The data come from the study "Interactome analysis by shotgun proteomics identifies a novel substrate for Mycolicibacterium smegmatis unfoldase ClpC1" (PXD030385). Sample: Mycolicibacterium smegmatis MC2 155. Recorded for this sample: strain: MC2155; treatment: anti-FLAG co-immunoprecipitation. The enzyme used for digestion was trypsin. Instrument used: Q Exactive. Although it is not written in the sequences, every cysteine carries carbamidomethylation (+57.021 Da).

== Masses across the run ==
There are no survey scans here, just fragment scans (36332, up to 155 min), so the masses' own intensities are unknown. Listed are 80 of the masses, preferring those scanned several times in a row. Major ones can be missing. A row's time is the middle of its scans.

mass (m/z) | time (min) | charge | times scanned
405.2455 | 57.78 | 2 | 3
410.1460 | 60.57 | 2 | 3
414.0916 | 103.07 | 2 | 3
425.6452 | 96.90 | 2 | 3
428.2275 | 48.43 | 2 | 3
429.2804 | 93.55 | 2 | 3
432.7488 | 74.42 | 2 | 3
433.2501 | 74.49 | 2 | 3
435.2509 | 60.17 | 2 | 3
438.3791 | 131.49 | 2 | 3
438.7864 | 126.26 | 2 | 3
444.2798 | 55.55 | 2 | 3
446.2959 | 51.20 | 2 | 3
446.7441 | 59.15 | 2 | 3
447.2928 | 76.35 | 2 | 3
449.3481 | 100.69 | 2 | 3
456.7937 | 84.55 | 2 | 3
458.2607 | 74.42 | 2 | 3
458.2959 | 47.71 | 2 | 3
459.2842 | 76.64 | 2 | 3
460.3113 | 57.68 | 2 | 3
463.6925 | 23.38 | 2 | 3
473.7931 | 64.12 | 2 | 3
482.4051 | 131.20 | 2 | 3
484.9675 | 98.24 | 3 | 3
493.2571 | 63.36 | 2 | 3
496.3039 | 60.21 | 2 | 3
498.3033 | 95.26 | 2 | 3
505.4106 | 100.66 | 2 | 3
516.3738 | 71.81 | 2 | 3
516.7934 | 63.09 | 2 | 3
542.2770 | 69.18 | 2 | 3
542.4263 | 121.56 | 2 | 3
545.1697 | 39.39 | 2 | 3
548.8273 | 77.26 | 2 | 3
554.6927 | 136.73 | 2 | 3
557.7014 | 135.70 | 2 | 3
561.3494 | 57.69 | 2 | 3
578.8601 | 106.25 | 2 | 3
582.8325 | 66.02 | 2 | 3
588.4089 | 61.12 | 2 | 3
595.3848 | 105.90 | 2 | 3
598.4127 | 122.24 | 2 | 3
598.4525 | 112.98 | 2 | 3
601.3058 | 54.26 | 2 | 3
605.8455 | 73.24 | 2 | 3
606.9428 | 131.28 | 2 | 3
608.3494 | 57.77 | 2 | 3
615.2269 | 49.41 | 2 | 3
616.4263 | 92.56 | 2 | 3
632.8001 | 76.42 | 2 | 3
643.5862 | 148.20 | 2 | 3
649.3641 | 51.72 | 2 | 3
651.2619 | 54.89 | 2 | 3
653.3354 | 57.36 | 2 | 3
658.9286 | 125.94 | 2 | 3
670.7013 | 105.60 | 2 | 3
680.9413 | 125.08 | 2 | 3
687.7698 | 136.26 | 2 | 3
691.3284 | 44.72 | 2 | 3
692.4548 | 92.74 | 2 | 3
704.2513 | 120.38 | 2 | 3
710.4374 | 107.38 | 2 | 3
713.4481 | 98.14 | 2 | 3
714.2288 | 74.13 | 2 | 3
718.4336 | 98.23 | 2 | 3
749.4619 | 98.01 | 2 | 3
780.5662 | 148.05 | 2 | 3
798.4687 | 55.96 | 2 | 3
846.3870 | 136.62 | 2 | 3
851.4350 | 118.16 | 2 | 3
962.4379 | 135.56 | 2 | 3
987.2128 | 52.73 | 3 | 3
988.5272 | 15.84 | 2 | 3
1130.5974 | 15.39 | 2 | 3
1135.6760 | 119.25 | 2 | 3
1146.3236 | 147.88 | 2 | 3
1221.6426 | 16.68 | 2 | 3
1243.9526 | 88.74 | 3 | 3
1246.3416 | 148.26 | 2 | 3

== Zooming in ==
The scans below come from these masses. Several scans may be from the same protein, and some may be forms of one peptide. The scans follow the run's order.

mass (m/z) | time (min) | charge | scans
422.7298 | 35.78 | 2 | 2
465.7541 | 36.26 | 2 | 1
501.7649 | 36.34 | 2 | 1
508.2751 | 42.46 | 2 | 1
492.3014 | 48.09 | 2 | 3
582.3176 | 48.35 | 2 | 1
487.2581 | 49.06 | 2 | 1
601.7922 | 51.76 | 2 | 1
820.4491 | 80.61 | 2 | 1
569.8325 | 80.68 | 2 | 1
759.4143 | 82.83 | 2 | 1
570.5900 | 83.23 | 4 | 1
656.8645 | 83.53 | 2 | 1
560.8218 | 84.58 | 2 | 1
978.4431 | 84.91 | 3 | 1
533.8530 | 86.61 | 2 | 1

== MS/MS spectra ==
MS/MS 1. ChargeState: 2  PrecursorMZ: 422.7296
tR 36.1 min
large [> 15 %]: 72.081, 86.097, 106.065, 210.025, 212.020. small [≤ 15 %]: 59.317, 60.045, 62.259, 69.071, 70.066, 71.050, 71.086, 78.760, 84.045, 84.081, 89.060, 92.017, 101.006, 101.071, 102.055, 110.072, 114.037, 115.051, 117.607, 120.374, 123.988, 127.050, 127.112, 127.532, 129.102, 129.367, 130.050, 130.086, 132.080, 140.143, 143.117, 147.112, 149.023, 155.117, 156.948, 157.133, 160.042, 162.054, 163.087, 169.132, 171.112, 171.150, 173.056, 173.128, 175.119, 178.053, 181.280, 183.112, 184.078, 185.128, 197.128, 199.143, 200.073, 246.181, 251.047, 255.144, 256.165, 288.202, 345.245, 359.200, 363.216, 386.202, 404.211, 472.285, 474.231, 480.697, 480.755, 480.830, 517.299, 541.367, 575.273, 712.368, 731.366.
Marked peaks: 175.119 (y1+), 359.200 (y3+), 474.231 (y4+), 575.273 (y5+), 731.366 (y7+), 171.112 (b2+), 255.144 (y2-NH3+), 143.117 (a2+), 60.045 (immonium S), 70.066 (immonium P), 72.081 (immonium V), 86.097 (immonium L/I)
Match: IGVTDSPR
Estimated confidence: 98%

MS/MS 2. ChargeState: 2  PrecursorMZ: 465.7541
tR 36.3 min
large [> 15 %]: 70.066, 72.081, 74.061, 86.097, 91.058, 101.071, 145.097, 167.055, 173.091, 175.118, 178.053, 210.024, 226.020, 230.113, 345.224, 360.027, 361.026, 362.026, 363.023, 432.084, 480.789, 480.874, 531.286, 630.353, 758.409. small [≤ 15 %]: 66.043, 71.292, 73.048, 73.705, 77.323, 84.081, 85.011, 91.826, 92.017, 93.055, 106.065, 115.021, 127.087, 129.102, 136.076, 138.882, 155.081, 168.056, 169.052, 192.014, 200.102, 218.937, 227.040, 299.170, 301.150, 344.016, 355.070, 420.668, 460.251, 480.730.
Marked peaks: 175.118 (y1+), 345.224 (y3+), 460.251 (y4+), 531.286 (y5+), 630.353 (y6+), 758.409 (y8+), 173.091 (b2+), 230.113 (b3+), 301.150 (b4+), 155.081 (b2-H2O+), 74.061 (a1+), 145.097 (a2+), 200.102 (AGA internal), 299.170 (AGAV internal), 72.081 (immonium V)
Match: TAGAVADAVR
Estimated confidence: 99%

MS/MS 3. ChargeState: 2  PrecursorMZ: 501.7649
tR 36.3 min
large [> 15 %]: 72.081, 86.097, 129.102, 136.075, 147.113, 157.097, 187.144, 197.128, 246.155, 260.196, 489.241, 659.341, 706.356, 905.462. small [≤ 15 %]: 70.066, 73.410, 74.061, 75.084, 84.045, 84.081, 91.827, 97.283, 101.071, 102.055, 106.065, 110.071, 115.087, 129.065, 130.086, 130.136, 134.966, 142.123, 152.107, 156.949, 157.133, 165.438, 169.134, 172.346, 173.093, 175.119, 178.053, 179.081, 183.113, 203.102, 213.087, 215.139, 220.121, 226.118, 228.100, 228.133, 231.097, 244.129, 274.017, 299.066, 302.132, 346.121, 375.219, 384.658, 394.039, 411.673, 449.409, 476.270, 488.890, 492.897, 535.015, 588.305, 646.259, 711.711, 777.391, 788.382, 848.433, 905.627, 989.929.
Marked peaks: 175.119 (y1+), 246.155 (y2+), 489.241 (y5+), 588.305 (y6+), 659.341 (y7+), 788.382 (y8+), 215.139 (b2+), 197.128 (b2-H2O+), 187.144 (a2+), 228.133 (AVG internal), 302.132 (TEA internal), 72.081 (immonium V), 74.061 (immonium T), 84.045 (immonium E-H2O), 86.097 (immonium L/I), 102.055 (immonium E)
Match: LTEAVGADAR
Estimated confidence: 99%

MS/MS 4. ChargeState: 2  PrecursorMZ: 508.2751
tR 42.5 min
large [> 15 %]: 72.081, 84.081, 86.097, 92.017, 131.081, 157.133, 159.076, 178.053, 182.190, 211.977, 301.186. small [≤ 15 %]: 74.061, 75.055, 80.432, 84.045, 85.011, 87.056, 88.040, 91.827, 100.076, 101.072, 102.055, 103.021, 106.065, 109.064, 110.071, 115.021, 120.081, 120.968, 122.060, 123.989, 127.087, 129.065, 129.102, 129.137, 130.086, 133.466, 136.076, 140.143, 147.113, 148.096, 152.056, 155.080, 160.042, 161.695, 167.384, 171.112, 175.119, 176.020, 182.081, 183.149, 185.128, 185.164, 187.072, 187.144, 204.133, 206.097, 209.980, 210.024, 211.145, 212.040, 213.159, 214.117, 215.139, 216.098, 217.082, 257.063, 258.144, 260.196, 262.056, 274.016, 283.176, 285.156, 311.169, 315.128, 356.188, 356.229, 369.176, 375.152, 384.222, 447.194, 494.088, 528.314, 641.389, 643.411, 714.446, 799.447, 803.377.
Marked peaks: 147.113 (y1+), 204.133 (y2+), 301.186 (y3+), 528.314 (y6+), 641.389 (y7+), 159.076 (b2+), 375.152 (b4+), 129.102 (y1-H2O+), 130.086 (y1-NH3+), 283.176 (y3-H2O+), 131.081 (a2+), 74.061 (immonium T), 84.081 (immonium K-NH3), 86.097 (immonium L/I), 88.040 (immonium D)
Match: SATDIGGLPGK
Estimated confidence: 99%

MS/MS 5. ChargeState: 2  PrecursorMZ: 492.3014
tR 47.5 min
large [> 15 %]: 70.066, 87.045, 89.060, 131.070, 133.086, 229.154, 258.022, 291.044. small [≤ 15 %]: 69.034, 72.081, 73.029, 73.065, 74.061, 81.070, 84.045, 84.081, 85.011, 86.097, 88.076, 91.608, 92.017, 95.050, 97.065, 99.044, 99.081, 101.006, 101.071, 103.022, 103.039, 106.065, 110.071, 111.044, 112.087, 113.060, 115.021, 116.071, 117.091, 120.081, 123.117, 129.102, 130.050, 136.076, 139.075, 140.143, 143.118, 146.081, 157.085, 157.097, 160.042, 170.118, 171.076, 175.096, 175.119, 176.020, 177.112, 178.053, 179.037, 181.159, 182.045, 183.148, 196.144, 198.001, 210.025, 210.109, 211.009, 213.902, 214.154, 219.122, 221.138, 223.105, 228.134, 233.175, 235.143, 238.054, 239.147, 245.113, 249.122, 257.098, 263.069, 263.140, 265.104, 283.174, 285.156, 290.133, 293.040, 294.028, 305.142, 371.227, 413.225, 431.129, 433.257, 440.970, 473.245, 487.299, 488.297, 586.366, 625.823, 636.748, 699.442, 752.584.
Marked peaks: 175.119 (y1+), 487.299 (y5+), 586.366 (y6+), 157.097 (b2+), 285.156 (b3+), 129.102 (a2+), 72.081 (immonium V), 84.045 (immonium Q-NH3), 86.097 (immonium L/I), 101.071 (immonium Q), 112.087 (immonium R-NH3)
Match: GVQIVGAIAR
Estimated confidence: 85%

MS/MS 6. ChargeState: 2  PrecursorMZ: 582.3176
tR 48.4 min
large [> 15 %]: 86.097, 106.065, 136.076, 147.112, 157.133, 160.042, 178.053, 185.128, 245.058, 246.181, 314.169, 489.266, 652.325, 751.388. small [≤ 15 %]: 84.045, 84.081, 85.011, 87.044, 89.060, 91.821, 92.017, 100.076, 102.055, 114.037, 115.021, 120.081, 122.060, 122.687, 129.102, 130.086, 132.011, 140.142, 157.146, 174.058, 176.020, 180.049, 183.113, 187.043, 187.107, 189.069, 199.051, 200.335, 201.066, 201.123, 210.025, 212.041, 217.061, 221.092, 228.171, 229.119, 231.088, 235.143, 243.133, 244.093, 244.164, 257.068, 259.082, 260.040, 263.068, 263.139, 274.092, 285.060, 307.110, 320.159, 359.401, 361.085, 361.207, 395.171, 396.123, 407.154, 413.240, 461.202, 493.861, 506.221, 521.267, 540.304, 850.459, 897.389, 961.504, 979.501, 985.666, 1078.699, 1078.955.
Marked peaks: 147.112 (y1+), 246.181 (y2+), 361.207 (y3+), 489.266 (y5+), 652.325 (y6+), 751.388 (y7+), 850.459 (y8+), 979.501 (y9+), 185.128 (b2+), 314.169 (b3+), 413.240 (b4+), 129.102 (y1-H2O+), 130.086 (y1-NH3+), 228.171 (y2-H2O+), 961.504 (y9-H2O+), 157.133 (a2+), 201.123 (EV-CO internal), 221.092 (YG internal), 229.119 (EV internal), 235.143 (VY-CO internal), 243.133 (IE internal), 244.093 (GAD internal), 263.139 (VY internal), 320.159 (VYG internal), 407.154 (YGAD internal), 84.045 (immonium E-H2O), 84.081 (immonium K-NH3), 86.097 (immonium L/I), 102.055 (immonium E), 136.076 (immonium Y)
Match: AIEVVYGADVK
Estimated confidence: 99%

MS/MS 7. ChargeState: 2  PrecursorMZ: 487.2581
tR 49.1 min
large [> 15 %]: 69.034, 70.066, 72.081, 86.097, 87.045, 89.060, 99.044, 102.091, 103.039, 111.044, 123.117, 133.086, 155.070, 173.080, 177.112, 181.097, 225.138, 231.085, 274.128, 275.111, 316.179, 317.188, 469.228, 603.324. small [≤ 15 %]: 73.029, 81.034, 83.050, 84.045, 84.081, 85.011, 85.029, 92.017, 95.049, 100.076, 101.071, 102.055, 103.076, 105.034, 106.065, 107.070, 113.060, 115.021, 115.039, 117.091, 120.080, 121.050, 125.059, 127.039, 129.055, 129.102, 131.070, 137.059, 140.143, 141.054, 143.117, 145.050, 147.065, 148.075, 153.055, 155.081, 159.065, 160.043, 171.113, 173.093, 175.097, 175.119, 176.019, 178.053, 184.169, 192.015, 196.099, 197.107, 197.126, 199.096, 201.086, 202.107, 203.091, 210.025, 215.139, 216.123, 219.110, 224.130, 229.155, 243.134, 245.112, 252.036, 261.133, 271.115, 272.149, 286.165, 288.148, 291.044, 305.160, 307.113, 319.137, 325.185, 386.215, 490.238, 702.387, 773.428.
Marked peaks: 175.119 (y1+), 490.238 (y3+), 603.324 (y4+), 702.387 (y5+), 773.428 (y6+), 201.086 (b2+), 102.055 (a1+), 173.093 (a2+), 72.081 (immonium V), 84.045 (immonium E-H2O), 86.097 (immonium L/I)
Match: EAAVLWER
Estimated confidence: 90%

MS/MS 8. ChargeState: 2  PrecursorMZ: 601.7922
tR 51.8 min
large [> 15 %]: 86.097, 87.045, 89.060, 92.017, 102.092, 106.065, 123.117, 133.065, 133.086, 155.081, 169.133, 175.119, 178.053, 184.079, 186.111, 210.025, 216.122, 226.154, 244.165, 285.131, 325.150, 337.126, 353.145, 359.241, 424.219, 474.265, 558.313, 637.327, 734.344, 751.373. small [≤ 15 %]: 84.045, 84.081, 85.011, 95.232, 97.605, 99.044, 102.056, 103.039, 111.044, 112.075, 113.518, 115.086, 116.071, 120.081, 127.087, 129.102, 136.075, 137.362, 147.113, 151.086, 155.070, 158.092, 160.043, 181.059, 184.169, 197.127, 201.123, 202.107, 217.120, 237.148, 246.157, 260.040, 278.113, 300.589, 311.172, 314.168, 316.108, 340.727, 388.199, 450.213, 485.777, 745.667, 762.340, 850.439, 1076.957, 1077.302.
Marked peaks: 175.119 (y1+), 246.157 (y2+), 359.241 (y3+), 474.265 (y4+), 637.327 (y5+), 751.373 (y6+), 850.439 (y7+), 353.145 (b4+), 158.092 (y1-NH3+), 734.344 (y6-NH3+), 181.059 (b2-H2O+), 84.045 (a1+), 325.150 (a4+), 311.172 (PVN internal), 86.097 (immonium L/I), 136.075 (immonium Y)
Match: (-17.03)-QSGPVNYDLAR
Estimated confidence: 99%

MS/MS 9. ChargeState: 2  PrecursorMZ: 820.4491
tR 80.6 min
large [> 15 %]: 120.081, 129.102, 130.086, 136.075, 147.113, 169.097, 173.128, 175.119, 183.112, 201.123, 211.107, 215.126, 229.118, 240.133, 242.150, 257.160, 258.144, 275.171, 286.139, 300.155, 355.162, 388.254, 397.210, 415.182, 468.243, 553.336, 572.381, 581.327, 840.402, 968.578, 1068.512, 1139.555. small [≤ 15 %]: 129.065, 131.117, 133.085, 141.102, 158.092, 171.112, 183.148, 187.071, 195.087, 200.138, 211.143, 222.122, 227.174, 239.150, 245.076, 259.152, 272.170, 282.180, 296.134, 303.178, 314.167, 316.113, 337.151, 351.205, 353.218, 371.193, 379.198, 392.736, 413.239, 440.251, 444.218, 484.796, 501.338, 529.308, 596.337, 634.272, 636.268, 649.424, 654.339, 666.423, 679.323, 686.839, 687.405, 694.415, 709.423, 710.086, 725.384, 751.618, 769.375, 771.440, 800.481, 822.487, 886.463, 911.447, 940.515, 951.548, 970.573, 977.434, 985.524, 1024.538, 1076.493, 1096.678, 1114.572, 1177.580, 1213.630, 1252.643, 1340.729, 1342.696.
Marked peaks: 147.113 (y1+), 275.171 (y2+), 388.254 (y3+), 501.338 (y4+), 572.381 (y5+), 687.405 (y6+), 800.481 (y7+), 968.578 (y9+), 484.796 (y9++), 1096.678 (y10+), 1340.729 (y12+), 229.118 (b2+), 300.155 (b3+), 415.182 (b4+), 769.375 (b7+), 840.402 (b8+), 1068.512 (b10+), 1139.555 (b11+), 1252.643 (b12+), 129.102 (y1-H2O+), 130.086 (y1-NH3+), 257.160 (y2-H2O+), 258.144 (y2-NH3+), 951.548 (y9-NH3+), 211.107 (b2-H2O+), 468.243 (b9-H2O++), 201.123 (a2+), 282.180 (PAL internal), 286.139 (VAD internal), 316.113 (ADE internal), 371.193 (ALDA internal), 397.210 (PALD internal), 413.239 (LDAI internal), 581.327 (PALDAI internal)
Match: (+42.01)-SVADEKPALDAILQK
Estimated confidence: 99%

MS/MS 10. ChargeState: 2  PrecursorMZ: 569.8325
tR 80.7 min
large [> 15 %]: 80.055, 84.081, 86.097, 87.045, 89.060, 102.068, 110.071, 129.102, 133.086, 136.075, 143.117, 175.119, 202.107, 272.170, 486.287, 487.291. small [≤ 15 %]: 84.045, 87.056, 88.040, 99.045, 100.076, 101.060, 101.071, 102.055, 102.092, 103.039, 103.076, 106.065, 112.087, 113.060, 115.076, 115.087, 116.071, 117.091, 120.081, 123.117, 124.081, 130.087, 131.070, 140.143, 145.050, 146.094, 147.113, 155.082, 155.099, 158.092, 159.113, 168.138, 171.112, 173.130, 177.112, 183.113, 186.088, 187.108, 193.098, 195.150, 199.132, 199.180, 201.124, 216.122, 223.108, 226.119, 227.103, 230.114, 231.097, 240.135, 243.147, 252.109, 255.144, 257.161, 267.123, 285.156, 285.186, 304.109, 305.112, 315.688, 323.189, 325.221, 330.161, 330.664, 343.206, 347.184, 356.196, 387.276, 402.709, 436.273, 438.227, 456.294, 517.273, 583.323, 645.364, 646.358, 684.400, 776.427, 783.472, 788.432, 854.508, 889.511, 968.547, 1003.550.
Marked peaks: 175.119 (y1+), 272.170 (y2+), 343.206 (y3+), 456.294 (y4+), 684.400 (y6+), 783.472 (y7+), 854.508 (y8+), 968.547 (y9+), 171.112 (b2+), 285.156 (b3+), 356.196 (b4+), 158.092 (y1-NH3+), 255.144 (y2-NH3+), 438.227 (b5-NH3+), 143.117 (a2+), 257.161 (a3+), 86.097 (immonium L/I), 87.056 (immonium N), 88.040 (immonium D), 112.087 (immonium R-NH3)
Match: AVNAVLDLAPR
Estimated confidence: 99%

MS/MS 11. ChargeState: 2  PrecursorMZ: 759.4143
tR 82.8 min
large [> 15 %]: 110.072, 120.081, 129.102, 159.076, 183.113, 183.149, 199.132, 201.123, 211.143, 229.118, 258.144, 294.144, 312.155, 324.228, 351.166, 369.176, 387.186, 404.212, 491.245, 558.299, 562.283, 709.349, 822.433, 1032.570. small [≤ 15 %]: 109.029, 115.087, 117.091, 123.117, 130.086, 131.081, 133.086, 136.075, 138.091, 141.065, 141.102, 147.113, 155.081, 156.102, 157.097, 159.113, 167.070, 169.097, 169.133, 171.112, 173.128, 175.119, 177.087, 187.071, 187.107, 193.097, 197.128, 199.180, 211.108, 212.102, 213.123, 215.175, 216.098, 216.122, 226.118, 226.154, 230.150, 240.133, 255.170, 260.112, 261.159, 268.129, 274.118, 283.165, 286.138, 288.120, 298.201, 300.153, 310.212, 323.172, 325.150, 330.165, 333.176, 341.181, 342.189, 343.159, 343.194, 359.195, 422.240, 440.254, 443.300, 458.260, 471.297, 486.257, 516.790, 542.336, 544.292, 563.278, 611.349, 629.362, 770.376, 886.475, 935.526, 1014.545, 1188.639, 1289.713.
Marked peaks: 147.113 (y1+), 333.176 (y3+), 404.212 (y4+), 491.245 (y5+), 562.283 (y6+), 709.349 (y7+), 822.433 (y8+), 935.526 (y9+), 1032.570 (y10+), 516.790 (y10++), 1289.713 (y13+), 229.118 (b2+), 330.165 (b3+), 387.186 (b4+), 486.257 (b5+), 129.102 (y1-H2O+), 130.086 (y1-NH3+), 258.144 (y2-H2O+), 211.108 (b2-H2O+), 312.155 (b3-H2O+), 369.176 (b4-H2O+), 201.123 (a2+), 458.260 (a5+), 131.081 (TG-CO internal), 141.065 (TG-H2O internal), 157.097 (GV internal), 159.076 (TG internal), 169.133 (VP-CO internal), 183.149 (PI-CO internal), 187.071 (GE internal), 197.128 (VP internal), 211.143 (PI internal), 216.098 (SAG internal), 261.159 (LF internal), 310.212 (VPI internal), 324.228 (PIL internal), 471.297 (PILF internal), 542.336 (PILFA internal), 629.362 (PILFAS internal), 120.081 (immonium F)
Match: EVTGVPILFASAGEK
Estimated confidence: 99%

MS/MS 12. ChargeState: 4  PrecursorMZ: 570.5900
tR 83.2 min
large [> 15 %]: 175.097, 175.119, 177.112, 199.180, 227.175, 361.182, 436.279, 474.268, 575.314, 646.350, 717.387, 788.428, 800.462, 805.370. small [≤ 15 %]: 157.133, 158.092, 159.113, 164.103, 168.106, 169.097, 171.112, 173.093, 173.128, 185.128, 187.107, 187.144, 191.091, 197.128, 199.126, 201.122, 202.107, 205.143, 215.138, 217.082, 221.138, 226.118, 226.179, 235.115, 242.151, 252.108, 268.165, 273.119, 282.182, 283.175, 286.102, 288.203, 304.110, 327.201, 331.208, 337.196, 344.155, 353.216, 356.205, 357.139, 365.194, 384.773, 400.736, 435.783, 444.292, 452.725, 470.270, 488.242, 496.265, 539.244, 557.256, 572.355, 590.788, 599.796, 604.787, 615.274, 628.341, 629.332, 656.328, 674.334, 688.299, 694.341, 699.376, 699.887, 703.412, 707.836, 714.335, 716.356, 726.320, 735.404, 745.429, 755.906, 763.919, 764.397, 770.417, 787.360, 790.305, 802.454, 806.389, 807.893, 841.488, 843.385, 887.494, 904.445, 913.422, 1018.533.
Marked peaks: none
Match: no peptide assigned

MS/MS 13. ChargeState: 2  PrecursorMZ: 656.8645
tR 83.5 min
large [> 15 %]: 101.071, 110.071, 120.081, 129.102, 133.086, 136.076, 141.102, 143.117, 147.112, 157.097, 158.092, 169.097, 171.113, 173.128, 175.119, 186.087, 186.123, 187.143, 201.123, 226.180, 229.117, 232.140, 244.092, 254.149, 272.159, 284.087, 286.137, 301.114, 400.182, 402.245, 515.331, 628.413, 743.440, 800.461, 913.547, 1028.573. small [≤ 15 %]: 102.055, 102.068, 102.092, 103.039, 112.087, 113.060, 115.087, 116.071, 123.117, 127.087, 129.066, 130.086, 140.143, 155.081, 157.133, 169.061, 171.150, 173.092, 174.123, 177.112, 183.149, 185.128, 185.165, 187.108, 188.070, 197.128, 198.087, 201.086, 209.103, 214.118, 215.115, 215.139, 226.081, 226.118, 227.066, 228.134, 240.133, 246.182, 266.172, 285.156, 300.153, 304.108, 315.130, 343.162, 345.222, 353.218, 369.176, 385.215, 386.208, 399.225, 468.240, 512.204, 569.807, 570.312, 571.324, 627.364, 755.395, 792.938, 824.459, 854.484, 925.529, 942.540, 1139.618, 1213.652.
Marked peaks: 175.119 (y1+), 232.140 (y2+), 345.222 (y3+), 402.245 (y4+), 515.331 (y5+), 628.413 (y6+), 743.440 (y7+), 800.461 (y8+), 913.547 (y9+), 1028.573 (y10+), 1213.652 (y12+), 157.097 (b2+), 285.156 (b3+), 400.182 (b4+), 158.092 (y1-NH3+), 215.115 (y2-NH3+), 385.215 (y4-NH3+), 129.102 (a2+), 228.134 (GLG internal), 286.137 (DLG internal), 301.114 (GQD internal), 399.225 (LGDL internal), 101.071 (immonium Q), 112.087 (immonium R-NH3)
Match: VGQDLGDLLGLGR
Estimated confidence: 99%

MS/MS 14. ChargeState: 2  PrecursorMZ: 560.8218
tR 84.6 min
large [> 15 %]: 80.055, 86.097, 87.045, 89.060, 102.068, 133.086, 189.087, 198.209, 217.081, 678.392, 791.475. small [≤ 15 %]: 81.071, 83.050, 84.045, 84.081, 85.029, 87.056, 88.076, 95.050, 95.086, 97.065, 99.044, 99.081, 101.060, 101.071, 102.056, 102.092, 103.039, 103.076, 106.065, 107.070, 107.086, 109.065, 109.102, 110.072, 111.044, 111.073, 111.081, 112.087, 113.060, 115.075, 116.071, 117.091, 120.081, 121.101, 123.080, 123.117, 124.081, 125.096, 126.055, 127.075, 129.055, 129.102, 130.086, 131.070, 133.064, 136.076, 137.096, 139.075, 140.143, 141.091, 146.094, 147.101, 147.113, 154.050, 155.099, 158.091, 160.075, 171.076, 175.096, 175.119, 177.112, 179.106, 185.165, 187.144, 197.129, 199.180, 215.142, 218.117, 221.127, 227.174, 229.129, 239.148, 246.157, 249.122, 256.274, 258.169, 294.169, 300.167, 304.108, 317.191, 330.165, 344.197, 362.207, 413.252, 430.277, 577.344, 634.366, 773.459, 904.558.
Marked peaks: 175.119 (y1+), 246.157 (y2+), 317.191 (y3+), 430.277 (y4+), 577.344 (y5+), 678.392 (y6+), 791.475 (y7+), 904.558 (y8+), 217.081 (b2+), 330.165 (b3+), 158.091 (y1-NH3+), 229.129 (y2-NH3+), 300.167 (y3-NH3+), 413.252 (y4-NH3+), 773.459 (y7-H2O+), 189.087 (a2+), 344.197 (LTF-H2O internal), 362.207 (LTF internal), 84.045 (immonium E-H2O), 86.097 (immonium L/I), 102.056 (immonium E), 112.087 (immonium R-NH3), 120.081 (immonium F)
Match: SEILTFLAAR
Estimated confidence: 99%

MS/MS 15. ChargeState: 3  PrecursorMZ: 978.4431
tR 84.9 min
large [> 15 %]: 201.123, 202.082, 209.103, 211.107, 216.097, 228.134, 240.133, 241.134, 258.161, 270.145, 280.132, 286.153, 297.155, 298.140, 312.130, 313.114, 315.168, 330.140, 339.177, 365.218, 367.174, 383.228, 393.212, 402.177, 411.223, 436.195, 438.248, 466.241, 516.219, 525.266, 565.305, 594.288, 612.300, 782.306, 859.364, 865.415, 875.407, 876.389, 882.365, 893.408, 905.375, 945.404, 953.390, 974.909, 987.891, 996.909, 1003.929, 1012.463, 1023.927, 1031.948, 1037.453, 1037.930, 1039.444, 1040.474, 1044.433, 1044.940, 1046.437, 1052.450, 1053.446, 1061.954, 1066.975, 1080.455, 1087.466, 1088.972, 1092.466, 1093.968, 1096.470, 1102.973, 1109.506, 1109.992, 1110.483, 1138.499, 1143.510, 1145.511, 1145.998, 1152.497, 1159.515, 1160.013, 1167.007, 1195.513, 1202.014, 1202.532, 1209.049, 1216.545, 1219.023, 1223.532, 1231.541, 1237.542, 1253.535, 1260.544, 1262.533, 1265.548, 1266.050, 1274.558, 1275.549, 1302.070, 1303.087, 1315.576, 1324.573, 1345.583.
Marked peaks: 298.140 (y5++), 330.140 (b3+), 312.130 (b3-H2O+), 313.114 (b3-NH3+), 996.909 (b18-H2O++), 1046.437 (b19-H2O++), 1160.013 (b21-H2O++), 1253.535 (b23-NH3++)
Match: NNTDSAGNSYGCHENYLIVRAGEFSR as its M+2 isotope
Estimated confidence: 55%

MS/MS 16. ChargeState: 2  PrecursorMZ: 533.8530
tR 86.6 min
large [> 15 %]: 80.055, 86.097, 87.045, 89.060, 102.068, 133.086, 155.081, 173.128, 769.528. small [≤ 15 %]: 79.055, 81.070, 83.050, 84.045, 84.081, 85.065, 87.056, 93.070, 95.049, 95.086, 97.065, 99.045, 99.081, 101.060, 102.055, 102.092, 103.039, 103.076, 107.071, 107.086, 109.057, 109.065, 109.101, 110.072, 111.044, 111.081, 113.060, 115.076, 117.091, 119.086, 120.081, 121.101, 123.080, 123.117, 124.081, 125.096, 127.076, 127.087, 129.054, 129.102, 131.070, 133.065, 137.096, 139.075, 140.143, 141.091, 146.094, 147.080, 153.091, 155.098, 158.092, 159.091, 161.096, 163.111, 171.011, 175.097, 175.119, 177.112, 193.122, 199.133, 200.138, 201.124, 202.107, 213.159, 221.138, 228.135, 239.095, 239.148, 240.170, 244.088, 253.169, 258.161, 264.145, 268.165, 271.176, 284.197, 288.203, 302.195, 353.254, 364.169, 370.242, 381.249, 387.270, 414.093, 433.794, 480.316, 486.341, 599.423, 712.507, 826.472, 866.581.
Marked peaks: 175.119 (y1+), 288.203 (y2+), 387.270 (y3+), 486.341 (y4+), 599.423 (y5+), 712.507 (y6+), 769.528 (y7+), 866.581 (y8+), 433.794 (y8++), 201.124 (b2+), 158.092 (y1-NH3+), 271.176 (y2-NH3+), 370.242 (y3-NH3+), 173.128 (a2+), 268.165 (LPG internal), 284.197 (GLL internal), 381.249 (LPGL internal), 480.316 (PGLLV internal), 86.097 (immonium L/I)
Match: SLPGLLVVLR
Estimated confidence: 99%

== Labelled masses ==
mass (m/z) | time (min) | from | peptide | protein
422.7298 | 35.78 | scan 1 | IGVTDSPR | ATP-binding protein (A0QTR2)
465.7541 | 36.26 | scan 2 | TAGAVADAVR | Hydrolase (I7FA22)
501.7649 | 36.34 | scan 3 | LTEAVGADAR | Hydrolase (I7FA22)
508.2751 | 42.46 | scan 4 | SATDIGGLPGK | gyrB
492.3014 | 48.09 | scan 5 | GVQIVGAIAR | Uncharacterized protein (I7GAY8)
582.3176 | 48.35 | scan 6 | AIEVVYGADVK | MSMEG_4692
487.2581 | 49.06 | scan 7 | EAAVLWER | Hydrolase (I7FA22)
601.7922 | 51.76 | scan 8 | (-17.03)-QSGPVNYDLAR | Hydrolase (I7FA22)
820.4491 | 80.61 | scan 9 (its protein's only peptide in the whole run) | (+42.01)-SVADEKPALDAILQK | Lipase LipH (I7G175) (rests on one peptide)
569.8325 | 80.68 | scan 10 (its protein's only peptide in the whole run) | AVNAVLDLAPR | DUF955 domain-containing protein (I7FMY9) (rests on one peptide)
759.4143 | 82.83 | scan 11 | EVTGVPILFASAGEK | ffh
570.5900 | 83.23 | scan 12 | unknown | -
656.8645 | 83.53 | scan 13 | VGQDLGDLLGLGR | Uncharacterized protein (I7GAY8)
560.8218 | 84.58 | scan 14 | SEILTFLAAR | Hydrolase (I7FA22)
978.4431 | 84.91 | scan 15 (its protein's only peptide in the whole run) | NNTDSAGNSYGCHENYLIVRAGEFSR as its M+2 isotope (uncertain) | pafA, if the peptide is right (rests on one peptide)
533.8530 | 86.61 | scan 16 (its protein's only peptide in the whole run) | SLPGLLVVLR | Transcriptional regulatory protein (A0R031) (rests on one peptide)

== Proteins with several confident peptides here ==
- Scans 2, 3, 7, 8 and 14: 5 peptides of Hydrolase (MSMEI_1913, I7FA22). These scans cover residues 80-90, 107-116, 243-252 and 392-409 of its 475 residues.
- Scans 5 and 13: 2 peptides of Uncharacterized protein (MSMEI_3231, I7GAY8). These scans cover residues 29-38 and 43-55 of its 338 residues.